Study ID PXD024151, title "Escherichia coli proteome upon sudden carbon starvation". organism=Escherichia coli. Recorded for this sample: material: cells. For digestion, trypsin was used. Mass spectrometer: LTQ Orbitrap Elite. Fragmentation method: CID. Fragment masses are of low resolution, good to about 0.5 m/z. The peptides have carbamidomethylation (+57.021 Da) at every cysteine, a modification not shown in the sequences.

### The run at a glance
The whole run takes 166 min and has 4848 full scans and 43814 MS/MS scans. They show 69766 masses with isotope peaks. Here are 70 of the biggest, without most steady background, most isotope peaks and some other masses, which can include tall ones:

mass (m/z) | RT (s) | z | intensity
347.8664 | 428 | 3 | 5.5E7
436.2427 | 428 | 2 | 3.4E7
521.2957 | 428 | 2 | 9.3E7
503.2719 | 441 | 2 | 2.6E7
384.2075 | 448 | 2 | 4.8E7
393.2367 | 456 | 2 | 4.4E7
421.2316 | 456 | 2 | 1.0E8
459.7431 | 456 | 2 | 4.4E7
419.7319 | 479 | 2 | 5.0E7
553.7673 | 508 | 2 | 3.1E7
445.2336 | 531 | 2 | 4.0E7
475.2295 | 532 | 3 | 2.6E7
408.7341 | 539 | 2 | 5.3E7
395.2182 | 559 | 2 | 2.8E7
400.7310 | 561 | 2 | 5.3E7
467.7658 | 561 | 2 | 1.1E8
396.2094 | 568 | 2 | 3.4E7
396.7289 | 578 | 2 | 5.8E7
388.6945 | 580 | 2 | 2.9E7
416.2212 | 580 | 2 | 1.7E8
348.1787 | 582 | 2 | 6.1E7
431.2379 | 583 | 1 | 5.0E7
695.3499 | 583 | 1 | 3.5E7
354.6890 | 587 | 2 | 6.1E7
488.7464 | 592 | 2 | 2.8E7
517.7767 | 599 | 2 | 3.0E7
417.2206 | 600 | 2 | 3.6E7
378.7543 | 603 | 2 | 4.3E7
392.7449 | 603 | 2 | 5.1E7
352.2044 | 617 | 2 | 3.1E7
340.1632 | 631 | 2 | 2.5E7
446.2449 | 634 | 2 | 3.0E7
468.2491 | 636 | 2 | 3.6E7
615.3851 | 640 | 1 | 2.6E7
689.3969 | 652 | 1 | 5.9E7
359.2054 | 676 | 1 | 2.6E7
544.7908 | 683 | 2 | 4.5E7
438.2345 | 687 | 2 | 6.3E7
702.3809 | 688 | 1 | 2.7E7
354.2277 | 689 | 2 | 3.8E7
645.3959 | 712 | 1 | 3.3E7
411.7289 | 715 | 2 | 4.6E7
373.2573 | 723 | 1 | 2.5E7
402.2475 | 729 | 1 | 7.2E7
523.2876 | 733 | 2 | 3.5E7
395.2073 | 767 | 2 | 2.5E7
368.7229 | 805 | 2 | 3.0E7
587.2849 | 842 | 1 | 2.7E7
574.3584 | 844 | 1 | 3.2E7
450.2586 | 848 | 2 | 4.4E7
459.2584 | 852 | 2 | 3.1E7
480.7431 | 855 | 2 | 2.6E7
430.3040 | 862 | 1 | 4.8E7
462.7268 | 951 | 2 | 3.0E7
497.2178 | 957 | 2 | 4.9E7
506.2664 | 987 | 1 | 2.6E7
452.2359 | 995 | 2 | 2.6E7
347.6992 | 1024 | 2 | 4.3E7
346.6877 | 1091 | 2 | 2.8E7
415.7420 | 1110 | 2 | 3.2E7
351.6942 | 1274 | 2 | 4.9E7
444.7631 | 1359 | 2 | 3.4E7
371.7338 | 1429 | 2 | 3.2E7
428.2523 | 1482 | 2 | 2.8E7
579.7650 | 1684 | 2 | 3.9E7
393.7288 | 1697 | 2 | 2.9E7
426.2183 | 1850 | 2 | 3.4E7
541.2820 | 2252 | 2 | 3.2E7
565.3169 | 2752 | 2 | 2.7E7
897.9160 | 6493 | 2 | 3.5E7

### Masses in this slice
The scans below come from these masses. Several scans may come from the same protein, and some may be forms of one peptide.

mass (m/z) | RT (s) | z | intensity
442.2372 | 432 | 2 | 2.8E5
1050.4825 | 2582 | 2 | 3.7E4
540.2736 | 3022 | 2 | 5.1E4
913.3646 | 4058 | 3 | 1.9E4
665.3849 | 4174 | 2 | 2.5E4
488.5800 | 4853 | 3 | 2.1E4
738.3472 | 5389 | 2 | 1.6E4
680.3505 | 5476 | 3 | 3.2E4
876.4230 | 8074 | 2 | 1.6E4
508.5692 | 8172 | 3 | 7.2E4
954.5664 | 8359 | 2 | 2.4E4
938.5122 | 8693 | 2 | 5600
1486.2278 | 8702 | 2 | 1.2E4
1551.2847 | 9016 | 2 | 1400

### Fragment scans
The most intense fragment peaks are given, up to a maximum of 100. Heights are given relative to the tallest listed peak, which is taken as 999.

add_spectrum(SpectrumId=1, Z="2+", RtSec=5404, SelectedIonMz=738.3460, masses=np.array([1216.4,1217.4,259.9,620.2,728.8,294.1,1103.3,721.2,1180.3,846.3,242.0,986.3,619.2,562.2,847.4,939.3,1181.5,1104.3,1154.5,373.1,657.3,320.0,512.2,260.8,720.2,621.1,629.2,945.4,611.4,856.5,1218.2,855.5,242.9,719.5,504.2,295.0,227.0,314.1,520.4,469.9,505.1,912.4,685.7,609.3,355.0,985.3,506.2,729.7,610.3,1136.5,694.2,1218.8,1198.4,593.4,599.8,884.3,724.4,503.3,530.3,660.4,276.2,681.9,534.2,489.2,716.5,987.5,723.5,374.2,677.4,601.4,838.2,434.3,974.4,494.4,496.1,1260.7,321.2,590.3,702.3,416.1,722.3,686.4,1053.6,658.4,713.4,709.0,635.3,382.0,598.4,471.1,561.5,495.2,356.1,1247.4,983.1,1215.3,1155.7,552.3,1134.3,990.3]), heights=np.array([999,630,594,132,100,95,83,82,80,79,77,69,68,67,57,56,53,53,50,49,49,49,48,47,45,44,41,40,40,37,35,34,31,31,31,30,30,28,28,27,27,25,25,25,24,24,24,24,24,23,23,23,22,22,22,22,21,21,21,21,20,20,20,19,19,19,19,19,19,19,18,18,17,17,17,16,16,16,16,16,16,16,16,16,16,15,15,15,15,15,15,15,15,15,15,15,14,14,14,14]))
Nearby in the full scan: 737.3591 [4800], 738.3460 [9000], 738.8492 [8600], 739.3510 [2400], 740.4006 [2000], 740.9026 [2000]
What each peak is: 259.9 y3 +PGS, 373.1 y4 +L, 1103.3 b10, 1216.4 b11 +L, 242.0 y3-H2O, 355.0 y4-H2O, 314.1 b3-H2O, 1198.4 b11-H2O, 1104.3 b10 iso1, 1217.4 b11 iso1
Shortlist: {"YPAGDYHADLLPGS": 0.95}
Source protein: Intermembrane phospholipid transport system ATP-binding protein MlaF (mlaF, P63388)

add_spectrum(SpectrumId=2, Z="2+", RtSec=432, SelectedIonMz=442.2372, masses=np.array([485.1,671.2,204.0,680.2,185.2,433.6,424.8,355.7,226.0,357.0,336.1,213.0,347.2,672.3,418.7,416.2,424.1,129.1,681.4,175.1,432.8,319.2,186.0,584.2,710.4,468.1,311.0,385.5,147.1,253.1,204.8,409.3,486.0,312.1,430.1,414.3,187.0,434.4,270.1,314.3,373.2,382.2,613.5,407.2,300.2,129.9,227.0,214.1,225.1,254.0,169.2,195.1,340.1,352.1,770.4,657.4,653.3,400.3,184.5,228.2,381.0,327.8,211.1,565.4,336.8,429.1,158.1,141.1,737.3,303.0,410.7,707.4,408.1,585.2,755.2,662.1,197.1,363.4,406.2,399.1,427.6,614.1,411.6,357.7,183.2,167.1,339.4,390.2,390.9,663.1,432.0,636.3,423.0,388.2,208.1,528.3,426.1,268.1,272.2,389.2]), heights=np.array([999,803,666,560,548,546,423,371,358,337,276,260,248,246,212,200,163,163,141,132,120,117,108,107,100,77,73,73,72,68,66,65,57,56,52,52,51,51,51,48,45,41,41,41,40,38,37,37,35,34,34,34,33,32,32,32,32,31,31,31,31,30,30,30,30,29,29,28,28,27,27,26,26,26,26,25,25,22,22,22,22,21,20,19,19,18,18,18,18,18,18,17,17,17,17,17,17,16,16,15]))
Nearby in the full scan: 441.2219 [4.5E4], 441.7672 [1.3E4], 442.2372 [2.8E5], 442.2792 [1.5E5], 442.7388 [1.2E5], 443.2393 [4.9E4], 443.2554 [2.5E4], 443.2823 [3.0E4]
What each peak is: 147.1 y1 +K, 204.0 y2 +G, 319.2 y3 +D, 584.2 y5 +HQ, 671.2 y6 +S, 336.1 y6(2+), 213.0 b2 +LV, 300.2 b3 +S, 680.2 b6 +HQD, 737.3 b7 +G, 129.1 y1-H2O, 429.1 y4-H2O, 430.1 y4-NH3, 195.1 b2-H2O, 185.2 a2, 433.6 parent-H2O(2+), 585.2 y5 iso1, 672.3 y6 iso1, 681.4 b6 iso1
Shortlist: {"LVSHQDGK": 0.99}
Source protein: Ribosomal protein uL16 3-hydroxylase (roxA, P27431)

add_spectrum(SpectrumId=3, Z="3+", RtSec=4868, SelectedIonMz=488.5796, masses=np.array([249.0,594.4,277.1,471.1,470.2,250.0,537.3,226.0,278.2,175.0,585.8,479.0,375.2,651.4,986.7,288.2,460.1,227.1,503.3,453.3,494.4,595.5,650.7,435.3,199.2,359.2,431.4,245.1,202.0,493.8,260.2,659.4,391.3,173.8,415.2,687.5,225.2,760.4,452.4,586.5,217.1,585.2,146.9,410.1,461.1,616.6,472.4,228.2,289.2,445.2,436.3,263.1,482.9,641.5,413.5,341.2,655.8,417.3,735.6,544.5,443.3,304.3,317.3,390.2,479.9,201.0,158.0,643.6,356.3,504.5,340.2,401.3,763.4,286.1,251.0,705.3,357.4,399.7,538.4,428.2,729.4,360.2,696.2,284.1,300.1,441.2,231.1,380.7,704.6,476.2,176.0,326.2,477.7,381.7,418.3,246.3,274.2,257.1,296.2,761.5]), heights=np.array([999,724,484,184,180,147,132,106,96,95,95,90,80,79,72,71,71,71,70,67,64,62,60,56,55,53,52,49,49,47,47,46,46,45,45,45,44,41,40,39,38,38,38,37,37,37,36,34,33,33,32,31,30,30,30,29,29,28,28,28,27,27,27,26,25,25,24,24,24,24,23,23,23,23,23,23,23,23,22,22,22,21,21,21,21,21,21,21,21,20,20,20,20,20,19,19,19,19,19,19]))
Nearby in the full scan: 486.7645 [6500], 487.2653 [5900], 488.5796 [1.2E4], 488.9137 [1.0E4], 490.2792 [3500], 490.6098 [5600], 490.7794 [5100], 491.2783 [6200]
What each peak is: 284.1 y2 +HK, 760.4 y6, 537.3 y9(2+) +SPE, 594.4 y10(2+) +N, 277.1 b2 +YL, 391.3 b3 +N, 249.0 a2, 585.8 y10-NH3(2+) or y10-H2O(2+), 761.5 y6 iso1
Shortlist: {"YLNSPETDIFHK": 0.99}
Source protein: DNA primase (dnaG, P0ABS6)

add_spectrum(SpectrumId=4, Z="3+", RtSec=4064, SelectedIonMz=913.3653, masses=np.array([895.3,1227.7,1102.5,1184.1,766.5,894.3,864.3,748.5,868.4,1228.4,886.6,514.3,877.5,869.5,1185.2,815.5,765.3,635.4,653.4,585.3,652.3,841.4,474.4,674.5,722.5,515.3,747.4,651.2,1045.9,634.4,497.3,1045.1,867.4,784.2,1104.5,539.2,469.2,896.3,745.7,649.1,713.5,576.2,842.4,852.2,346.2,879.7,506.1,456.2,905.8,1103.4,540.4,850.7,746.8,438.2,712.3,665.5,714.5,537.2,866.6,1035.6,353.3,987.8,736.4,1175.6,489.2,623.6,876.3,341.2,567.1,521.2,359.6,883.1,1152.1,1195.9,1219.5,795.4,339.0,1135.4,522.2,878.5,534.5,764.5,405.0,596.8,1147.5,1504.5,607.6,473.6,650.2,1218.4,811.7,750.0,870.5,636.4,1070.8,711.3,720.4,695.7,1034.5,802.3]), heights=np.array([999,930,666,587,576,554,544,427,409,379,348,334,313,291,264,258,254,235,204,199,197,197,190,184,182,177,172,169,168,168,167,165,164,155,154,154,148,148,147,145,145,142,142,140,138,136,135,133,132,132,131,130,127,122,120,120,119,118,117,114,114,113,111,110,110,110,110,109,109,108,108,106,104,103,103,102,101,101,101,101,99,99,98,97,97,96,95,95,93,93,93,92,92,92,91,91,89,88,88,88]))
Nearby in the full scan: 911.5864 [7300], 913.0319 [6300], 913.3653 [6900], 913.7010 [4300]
What each peak is: none
Shortlist: not identified

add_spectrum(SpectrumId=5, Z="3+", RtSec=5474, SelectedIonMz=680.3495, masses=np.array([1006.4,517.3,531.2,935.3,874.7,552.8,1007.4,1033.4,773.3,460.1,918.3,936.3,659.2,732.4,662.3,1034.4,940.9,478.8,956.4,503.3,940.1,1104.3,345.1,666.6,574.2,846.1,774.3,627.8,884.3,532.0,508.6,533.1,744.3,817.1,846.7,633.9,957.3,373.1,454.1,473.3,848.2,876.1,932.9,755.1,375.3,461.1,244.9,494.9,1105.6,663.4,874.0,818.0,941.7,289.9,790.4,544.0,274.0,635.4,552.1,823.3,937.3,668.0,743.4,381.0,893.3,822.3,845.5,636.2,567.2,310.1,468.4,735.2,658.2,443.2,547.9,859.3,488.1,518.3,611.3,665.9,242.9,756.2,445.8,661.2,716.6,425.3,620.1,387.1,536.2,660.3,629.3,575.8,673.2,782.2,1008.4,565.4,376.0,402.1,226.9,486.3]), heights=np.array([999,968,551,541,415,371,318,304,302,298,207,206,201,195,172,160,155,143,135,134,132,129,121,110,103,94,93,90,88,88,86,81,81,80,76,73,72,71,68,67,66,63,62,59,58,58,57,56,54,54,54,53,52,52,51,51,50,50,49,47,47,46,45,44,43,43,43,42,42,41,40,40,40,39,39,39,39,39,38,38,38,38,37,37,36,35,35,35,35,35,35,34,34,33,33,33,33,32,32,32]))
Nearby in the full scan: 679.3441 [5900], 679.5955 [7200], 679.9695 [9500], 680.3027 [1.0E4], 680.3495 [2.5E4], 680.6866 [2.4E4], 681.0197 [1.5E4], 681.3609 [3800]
What each peak is: 274.0 y2 +VR, 345.1 y3 +A, 460.1 y4 +D, 531.2 y5 +A, 659.2 y6 +Q, 773.3 y7 +N, 936.3 y8 +Y, 1033.4 y9 +P, 517.3 y9(2+), 1104.3 y10 +A, 552.8 y10(2+), 665.9 y12(2+) +LI, 884.3 y16(2+), 940.9 y17(2+) +N, 627.8 y17(3+), 822.3 b8, 935.3 b9 +I, 1006.4 b10 +A, 508.6 y9-NH3(2+) or y9-H2O(2+), 918.3 y8-H2O or b9-NH3, 461.1 y4 iso1, 532.0 y5 iso1, 660.3 y6 iso1, 774.3 y7 iso1, 937.3 y8 iso1, 1007.4 b10 iso1, 1034.4 y9 iso1
Shortlist: {"SANGELHLIAPYNQADAVR": 0.99}
Source protein: tRNA (adenine(37)-N6)-methyltransferase (trmO, P28634)

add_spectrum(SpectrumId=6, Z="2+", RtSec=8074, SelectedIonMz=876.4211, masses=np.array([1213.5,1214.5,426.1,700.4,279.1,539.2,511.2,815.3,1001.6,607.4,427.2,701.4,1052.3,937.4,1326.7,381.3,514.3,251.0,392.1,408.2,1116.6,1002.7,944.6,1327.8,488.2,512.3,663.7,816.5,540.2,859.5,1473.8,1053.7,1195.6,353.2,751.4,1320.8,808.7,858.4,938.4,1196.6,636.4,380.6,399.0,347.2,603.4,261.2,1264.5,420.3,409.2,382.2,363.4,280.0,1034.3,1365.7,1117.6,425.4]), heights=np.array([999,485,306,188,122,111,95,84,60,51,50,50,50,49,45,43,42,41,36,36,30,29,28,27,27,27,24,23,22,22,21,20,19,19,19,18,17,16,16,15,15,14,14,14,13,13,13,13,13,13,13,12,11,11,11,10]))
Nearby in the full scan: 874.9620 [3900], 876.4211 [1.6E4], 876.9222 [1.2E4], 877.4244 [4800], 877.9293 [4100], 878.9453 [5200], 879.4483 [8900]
What each peak is: 488.2 y4, 700.4 y6 +PD, 815.3 y7 +D, 944.6 y8 +E, 1001.6 y9 +G, 1116.6 y10 +D, 1213.5 y11 +P, 607.4 y11(2+), 1326.7 y12 +L, 663.7 y12(2+), 1473.8 y13 +F, 279.1 b2 +FM, 426.1 b3 +F, 539.2 b4 +L, 937.4 b8, 1052.3 b9 +D, 251.0 a2, 511.2 a4, 427.2 b3 iso1, 540.2 b4 iso1, 701.4 y6 iso1, 816.5 y7 iso1, 938.4 b8 iso1, 1002.7 y9 iso1, 1117.6 y10 iso1, 1214.5 y11 iso1, 1327.8 y12 iso1
Shortlist: {"FMFLPDGEDPDTLVR": 0.99}
Source protein: DNA primase (dnaG, P0ABS6)

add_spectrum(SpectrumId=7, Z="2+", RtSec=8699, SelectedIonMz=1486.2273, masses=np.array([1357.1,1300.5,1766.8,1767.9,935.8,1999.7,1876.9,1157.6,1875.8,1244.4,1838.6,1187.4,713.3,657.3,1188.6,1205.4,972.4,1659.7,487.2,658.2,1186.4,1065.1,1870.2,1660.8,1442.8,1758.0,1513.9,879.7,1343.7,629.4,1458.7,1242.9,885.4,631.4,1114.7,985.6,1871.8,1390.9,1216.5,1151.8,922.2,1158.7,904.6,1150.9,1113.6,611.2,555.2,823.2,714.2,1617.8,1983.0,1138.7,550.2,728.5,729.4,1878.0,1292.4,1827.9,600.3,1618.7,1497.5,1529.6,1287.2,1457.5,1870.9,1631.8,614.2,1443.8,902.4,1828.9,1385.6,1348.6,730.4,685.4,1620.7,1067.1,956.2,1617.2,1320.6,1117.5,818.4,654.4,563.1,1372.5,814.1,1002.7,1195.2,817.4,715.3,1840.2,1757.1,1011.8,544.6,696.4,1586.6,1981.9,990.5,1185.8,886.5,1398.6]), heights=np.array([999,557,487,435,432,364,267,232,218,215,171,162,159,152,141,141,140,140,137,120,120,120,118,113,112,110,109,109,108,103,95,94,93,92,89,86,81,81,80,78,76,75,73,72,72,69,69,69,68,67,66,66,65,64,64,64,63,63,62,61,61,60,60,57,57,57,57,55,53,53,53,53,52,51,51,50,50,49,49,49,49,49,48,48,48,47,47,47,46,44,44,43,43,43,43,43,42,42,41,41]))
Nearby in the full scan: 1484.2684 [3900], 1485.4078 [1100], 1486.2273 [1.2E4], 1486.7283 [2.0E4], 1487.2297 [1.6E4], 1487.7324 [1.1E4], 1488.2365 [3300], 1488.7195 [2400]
What each peak is: 972.4 y9, 1875.8 y17, 1065.1 y20(2+) +GPV, 1242.9 y24(2+), 1300.5 y25(2+) +D, 1357.1 y26(2+) +L, 487.2 b4, 657.3 b6 +GI, 1659.7 b15, 1827.9 b17 +PA, 1999.7 b19 +GD, 654.4 y7-H2O, 1457.5 y14-H2O, 1981.9 b19-H2O, 629.4 a6, 1660.8 b15 iso1, 1828.9 b17 iso1, 1876.9 y17 iso1
Shortlist: {"[-17.0265]-QFLDGIADGPVPFRYPAGDYHADLLPGS": 0.98}
Source protein: Intermembrane phospholipid transport system ATP-binding protein MlaF (mlaF, P63388)

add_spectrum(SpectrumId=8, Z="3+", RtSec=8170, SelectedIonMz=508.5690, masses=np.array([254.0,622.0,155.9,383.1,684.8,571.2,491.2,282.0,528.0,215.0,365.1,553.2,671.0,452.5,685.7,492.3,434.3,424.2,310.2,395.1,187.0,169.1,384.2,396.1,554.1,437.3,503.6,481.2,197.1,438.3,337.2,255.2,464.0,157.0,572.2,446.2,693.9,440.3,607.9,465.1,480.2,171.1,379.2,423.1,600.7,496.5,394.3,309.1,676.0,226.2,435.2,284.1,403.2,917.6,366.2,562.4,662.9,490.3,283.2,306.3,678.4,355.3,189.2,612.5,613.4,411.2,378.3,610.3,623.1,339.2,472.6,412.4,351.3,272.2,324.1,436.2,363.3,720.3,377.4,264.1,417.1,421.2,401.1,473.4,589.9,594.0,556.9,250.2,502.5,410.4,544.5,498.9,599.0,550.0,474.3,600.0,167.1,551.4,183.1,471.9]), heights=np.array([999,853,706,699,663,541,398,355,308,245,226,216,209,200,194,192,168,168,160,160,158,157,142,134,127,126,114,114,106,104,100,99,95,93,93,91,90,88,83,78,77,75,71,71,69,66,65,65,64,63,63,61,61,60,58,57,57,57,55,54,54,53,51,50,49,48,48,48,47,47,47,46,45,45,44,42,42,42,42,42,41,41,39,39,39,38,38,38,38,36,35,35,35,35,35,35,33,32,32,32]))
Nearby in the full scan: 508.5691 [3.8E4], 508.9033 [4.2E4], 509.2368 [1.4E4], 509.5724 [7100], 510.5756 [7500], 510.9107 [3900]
What each peak is: none
Shortlist: unknown

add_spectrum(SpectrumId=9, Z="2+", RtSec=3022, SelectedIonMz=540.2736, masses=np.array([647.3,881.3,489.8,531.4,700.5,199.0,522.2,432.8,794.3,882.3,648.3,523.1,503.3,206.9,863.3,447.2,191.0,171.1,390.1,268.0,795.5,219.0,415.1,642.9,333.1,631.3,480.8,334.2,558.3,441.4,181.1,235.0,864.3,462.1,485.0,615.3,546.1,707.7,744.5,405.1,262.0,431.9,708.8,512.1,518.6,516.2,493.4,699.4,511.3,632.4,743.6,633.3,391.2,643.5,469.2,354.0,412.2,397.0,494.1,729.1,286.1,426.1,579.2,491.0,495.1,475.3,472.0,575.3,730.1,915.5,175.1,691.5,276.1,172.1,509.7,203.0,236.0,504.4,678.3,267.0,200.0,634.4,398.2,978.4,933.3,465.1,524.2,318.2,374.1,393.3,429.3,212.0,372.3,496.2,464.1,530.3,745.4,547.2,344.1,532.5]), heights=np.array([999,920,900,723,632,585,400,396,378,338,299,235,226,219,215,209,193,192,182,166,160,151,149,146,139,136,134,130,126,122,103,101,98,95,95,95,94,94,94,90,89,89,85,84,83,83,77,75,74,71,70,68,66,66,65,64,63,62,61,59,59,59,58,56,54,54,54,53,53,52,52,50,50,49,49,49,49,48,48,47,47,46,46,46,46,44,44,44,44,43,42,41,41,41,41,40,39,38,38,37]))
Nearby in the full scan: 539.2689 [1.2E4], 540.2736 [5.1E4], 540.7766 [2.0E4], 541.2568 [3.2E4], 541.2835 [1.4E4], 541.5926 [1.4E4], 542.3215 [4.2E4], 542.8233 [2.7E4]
What each peak is: 276.1 y2 +EK, 333.1 y3 +G, 447.2 y4 +N, 546.1 y5 +V, 647.3 y6 +T, 794.3 y7 +F, 881.3 y8 +S, 441.4 y8(2+), 978.4 y9 +P, 489.8 y9(2+), 199.0 b2 +TP, 286.1 b3 +S, 933.3 b9, 863.3 y8-H2O, 181.1 b2-H2O, 268.0 b3-H2O, 415.1 b4-H2O, 516.2 b5-H2O, 171.1 a2, 405.1 a4, 531.4 parent-H2O(2+), 547.2 y5 iso1, 648.3 y6 iso1, 795.5 y7 iso1, 882.3 y8 iso1
Shortlist: {"TPSFTVNGEK": 0.99}
Source protein: DNA primase (dnaG, P0ABS6)

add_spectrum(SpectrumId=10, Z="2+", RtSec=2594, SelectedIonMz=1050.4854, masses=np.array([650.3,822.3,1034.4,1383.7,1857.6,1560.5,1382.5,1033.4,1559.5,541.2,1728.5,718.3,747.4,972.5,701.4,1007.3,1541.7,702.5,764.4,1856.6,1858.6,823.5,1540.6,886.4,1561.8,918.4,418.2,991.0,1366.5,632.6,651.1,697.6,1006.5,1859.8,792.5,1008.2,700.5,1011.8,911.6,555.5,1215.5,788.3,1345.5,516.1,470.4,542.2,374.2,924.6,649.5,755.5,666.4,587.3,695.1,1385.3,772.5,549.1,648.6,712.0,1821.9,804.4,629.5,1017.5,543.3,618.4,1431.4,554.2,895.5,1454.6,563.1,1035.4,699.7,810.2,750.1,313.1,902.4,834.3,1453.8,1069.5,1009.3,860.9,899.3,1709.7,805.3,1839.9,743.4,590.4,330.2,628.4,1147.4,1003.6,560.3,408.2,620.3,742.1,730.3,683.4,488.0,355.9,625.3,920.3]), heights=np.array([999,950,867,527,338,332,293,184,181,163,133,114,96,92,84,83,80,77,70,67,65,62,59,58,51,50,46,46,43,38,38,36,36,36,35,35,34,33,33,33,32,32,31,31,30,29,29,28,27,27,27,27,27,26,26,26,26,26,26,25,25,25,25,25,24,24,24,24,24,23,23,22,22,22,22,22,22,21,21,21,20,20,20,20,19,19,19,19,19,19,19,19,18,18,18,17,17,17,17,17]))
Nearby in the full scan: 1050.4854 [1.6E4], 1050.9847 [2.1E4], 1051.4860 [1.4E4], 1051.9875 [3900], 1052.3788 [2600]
What each peak is: 541.2 y5, 1382.5 y14, 1540.6 y16 +SA, 560.3 b6, 718.3 b8 +SA, 886.4 b10 +PA, 1431.4 b15, 1559.5 b17 +GA, 1856.6 b20 +PAE, 701.4 b8-NH3, 1541.7 b17-H2O, 1709.7 b19-H2O
Shortlist: {"TTSGNVSAPAQSSQDGAPAEPQ": 0.90}
Source protein: Uncharacterized protein YnfD (ynfD, P76172)

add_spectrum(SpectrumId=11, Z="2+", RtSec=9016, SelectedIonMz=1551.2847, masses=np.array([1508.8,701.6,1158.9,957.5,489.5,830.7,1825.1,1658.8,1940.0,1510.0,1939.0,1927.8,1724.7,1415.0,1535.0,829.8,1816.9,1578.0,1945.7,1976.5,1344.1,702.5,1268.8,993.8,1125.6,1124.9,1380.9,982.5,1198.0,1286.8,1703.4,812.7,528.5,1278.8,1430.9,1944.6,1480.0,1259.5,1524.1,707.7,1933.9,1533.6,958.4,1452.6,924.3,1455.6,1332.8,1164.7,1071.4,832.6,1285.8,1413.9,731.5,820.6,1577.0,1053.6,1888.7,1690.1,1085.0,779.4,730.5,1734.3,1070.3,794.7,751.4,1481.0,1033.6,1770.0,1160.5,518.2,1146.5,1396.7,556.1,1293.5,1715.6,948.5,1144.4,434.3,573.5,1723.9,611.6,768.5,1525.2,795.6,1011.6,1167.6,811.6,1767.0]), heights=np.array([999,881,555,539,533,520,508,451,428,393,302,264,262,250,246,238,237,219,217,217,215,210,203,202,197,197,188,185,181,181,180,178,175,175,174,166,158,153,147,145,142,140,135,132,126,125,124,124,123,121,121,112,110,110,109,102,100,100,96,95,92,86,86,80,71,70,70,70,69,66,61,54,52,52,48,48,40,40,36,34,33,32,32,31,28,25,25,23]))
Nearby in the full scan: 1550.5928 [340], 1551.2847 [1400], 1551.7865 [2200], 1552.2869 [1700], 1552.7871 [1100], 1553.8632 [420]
What each peak is: 434.3 y4, 701.6 y7 +PVA, 957.5 y9 +QQ, 1285.8 y12 +QSL, 1413.9 y13 +Q, 707.7 y13(2+), 1577.0 y14 +Y, 1723.9 y15 +F, 1825.1 y16 +T, 1939.0 y17 +N, 993.8 b8, 1816.9 b15, 811.6 y8-H2O, 1053.6 y10-NH3, 1268.8 y12-NH3, 1396.7 y13-NH3, 489.5 b4-NH3, 730.5 b6-NH3, 1033.6 b9-NH3, 1146.5 b10-NH3, 1508.8 b13-NH3, 702.5 y7 iso1, 958.4 y9 iso1, 1510.0 b13-NH3 iso1, 1940.0 y17 iso1
Shortlist: {"QTLYQLMDGLNTFYQQSLQQPVATSAR": 0.99}
Source protein: DNA primase (dnaG, P0ABS6)

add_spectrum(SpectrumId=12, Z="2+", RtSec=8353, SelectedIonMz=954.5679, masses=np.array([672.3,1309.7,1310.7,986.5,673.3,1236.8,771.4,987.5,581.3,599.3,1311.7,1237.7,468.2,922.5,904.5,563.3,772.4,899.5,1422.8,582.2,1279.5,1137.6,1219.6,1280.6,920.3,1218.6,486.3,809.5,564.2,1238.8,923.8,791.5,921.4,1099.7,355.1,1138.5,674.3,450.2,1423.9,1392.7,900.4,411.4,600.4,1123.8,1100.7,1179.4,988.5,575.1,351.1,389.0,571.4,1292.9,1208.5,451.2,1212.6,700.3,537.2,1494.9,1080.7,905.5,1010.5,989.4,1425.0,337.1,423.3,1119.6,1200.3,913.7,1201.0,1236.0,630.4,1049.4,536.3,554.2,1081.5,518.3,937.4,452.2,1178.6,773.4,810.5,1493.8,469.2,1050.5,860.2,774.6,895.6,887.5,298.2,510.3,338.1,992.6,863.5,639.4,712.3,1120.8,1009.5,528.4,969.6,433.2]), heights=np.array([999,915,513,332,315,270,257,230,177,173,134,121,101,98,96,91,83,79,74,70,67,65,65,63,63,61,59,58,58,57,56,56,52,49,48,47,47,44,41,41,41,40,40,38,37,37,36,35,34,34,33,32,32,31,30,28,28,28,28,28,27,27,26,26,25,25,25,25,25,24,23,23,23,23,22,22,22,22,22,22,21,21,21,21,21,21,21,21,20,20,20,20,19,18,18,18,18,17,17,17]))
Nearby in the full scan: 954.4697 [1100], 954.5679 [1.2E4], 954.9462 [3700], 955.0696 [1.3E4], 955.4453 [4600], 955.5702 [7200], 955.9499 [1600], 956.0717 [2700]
What each peak is: 518.3 y4, 672.3 y6 +PG, 771.4 y7 +V, 899.5 y8 +Q, 986.5 y9 +S, 1212.6 y11 +LI, 1309.7 y12 +P, 1422.8 y13 +L, 1493.8 y14 +A, 486.3 b5, 599.3 b6 +L, 809.5 b8 +PL, 922.5 b9 +I, 1009.5 b10 +S, 1137.6 b11 +Q, 1236.8 b12 +V, 468.2 b5-H2O, 581.3 b6-H2O, 791.5 b8-H2O, 904.5 b9-H2O, 1119.6 b11-H2O, 1218.6 b12-H2O, 1219.6 b12-NH3, 571.4 a6, 469.2 b5-H2O iso1, 582.2 b6-H2O iso1, 600.4 b6 iso1, 673.3 y6 iso1, 772.4 y7 iso1, 810.5 b8 iso1, 900.4 y8 iso1, 905.5 b9-H2O iso1, 987.5 y9 iso1, 1138.5 b11 iso1, 1237.7 b12 iso1, 1310.7 y12 iso1, 1423.9 y13 iso1
Shortlist: {"LSTLALPLISQVPGETLR": 0.99}
Source protein: DNA primase (dnaG, P0ABS6)

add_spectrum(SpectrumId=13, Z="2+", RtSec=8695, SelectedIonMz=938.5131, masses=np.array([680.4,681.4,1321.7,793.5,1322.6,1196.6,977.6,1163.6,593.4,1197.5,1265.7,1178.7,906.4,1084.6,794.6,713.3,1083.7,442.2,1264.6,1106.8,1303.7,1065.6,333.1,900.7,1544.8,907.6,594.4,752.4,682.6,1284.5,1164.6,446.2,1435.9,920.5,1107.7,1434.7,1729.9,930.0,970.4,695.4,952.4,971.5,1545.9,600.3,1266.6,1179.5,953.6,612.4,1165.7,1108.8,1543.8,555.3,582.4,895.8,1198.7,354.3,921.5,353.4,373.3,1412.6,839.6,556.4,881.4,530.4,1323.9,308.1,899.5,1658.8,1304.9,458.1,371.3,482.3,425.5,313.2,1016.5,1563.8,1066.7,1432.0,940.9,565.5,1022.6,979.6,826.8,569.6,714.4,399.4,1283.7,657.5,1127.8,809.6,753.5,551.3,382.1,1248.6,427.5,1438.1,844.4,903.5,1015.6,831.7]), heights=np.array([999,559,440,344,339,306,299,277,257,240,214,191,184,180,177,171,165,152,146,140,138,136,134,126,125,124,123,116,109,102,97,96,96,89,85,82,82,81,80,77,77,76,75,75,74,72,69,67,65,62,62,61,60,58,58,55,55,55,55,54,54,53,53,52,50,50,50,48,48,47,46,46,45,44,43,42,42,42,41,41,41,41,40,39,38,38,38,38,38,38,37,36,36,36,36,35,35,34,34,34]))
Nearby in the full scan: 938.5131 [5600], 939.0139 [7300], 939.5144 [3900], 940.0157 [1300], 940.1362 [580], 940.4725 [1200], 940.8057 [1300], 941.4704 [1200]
What each peak is: 333.1 y3 +DAK, 446.2 y4 +L, 593.4 y5 +F, 680.4 y6 +S, 793.5 y7 +I, 906.4 y8 +L, 977.6 y9 +A, 1106.8 y10 +E, 1163.6 y11 +G, 582.4 y11(2+), 1264.6 y12 +T, 1321.7 y13 +G, 1434.7 y14 +L, 1563.8 y15 +E, 313.2 b3 +AIQ, 442.2 b4 +E, 555.3 b5 +L, 612.4 b6 +G, 713.3 b7 +T, 899.5 b9 +GE, 970.4 b10 +A, 1196.6 b12 +LI, 1283.7 b13 +S, 1543.8 b15 +FL, 1658.8 b16 +D, 1729.9 b17 +A, 1303.7 y13-H2O, 695.4 b7-H2O, 752.4 b8-H2O, 881.4 b9-H2O, 952.4 b10-H2O, 1065.6 b11-H2O, 1178.7 b12-H2O, 1265.7 b13-H2O, 681.4 y6 iso1, 714.4 b7 iso1, 753.5 b8-H2O iso1, 794.6 y7 iso1, 1066.7 b11-H2O iso1, 1107.7 y10 iso1, 1164.6 y11 iso1, 1197.5 b12 iso1, 1304.9 y13-H2O iso1, 1322.6 y13 iso1
Shortlist: {"AIQELGTGEALISFLDAK": 0.99}
Source protein: Uncharacterized protein YjgR (yjgR, P39342)

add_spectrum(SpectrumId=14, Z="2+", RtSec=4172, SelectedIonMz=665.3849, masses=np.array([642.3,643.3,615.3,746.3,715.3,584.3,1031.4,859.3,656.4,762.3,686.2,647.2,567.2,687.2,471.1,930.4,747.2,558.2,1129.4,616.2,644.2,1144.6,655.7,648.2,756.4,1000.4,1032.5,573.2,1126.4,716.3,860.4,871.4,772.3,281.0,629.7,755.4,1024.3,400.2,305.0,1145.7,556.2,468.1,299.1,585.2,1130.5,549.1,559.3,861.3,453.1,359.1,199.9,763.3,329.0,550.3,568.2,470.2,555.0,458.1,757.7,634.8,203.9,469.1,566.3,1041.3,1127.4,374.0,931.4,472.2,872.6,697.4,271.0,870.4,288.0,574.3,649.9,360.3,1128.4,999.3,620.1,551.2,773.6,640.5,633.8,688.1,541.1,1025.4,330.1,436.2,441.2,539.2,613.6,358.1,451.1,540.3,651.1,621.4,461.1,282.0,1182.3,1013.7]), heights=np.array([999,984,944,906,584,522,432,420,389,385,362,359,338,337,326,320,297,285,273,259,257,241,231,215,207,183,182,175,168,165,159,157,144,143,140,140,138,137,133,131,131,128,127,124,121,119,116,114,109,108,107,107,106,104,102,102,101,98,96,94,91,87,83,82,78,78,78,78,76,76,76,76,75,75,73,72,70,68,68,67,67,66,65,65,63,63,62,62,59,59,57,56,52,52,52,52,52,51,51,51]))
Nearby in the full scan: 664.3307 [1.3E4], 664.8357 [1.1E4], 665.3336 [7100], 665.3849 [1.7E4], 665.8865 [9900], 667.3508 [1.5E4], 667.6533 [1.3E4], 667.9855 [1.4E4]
What each peak is: 203.9 y2 +GK, 461.1 y5 +SGI, 558.2 y6 +P, 615.3 y7 +G, 746.3 y8 +M, 859.3 y9 +I, 930.4 y10 +A, 1031.4 y11 +T, 1144.6 y12 +I, 299.1 b3 +GKI, 400.2 b4 +T, 471.1 b5 +A, 584.3 b6 +I, 715.3 b7 +M, 772.3 b8 +G, 541.1 y6-NH3, 281.0 b3-H2O, 453.1 b5-H2O, 566.3 b6-H2O, 567.2 b6-NH3, 697.4 b7-H2O, 755.4 b8-NH3, 556.2 a6, 656.4 parent-H2O(2+), 472.2 b5 iso1, 559.3 y6 iso1, 568.2 b6-NH3 iso1, 585.2 b6 iso1, 616.2 y7 iso1, 716.3 b7 iso1, 747.2 y8 iso1, 860.4 y9 iso1, 931.4 y10 iso1, 1032.5 y11 iso1, 1145.7 y12 iso1
Shortlist: {"GKITAIMGPSGIGK": 0.99}
Source protein: Intermembrane phospholipid transport system ATP-binding protein MlaF (mlaF, P63388)

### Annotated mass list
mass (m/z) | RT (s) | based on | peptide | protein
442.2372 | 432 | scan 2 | LVSHQDGK | roxA
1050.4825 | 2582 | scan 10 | TTSGNVSAPAQSSQDGAPAEPQ | ynfD
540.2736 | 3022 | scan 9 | TPSFTVNGEK | dnaG
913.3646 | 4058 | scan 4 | unassigned | -
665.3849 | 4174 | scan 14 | GKITAIMGPSGIGK | mlaF
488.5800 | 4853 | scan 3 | YLNSPETDIFHK | dnaG
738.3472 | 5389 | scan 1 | YPAGDYHADLLPGS | mlaF
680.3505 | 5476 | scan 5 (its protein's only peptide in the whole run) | SANGELHLIAPYNQADAVR | trmO (rests on one peptide)
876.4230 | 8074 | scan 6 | FMFLPDGEDPDTLVR | dnaG
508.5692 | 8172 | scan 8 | unassigned | -
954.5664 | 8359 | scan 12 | LSTLALPLISQVPGETLR | dnaG
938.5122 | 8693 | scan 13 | AIQELGTGEALISFLDAK | yjgR
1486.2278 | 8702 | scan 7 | [-17.0265]-QFLDGIADGPVPFRYPAGDYHADLLPGS | mlaF
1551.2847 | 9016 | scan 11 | QTLYQLMDGLNTFYQQSLQQPVATSAR | dnaG

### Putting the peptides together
- Scans 1, 7 and 14: 3 peptides of Intermembrane phospholipid transport system ATP-binding protein MlaF (mlaF, P63388). These scans cover residues 34-47 and 242-269 of its 269 residues.
- Scans 3, 6, 9, 11 and 12: 5 peptides of DNA primase (dnaG, P0ABS6). These scans cover residues 47-56, 114-140, 230-241, 337-351 and 391-408 of its 581 residues.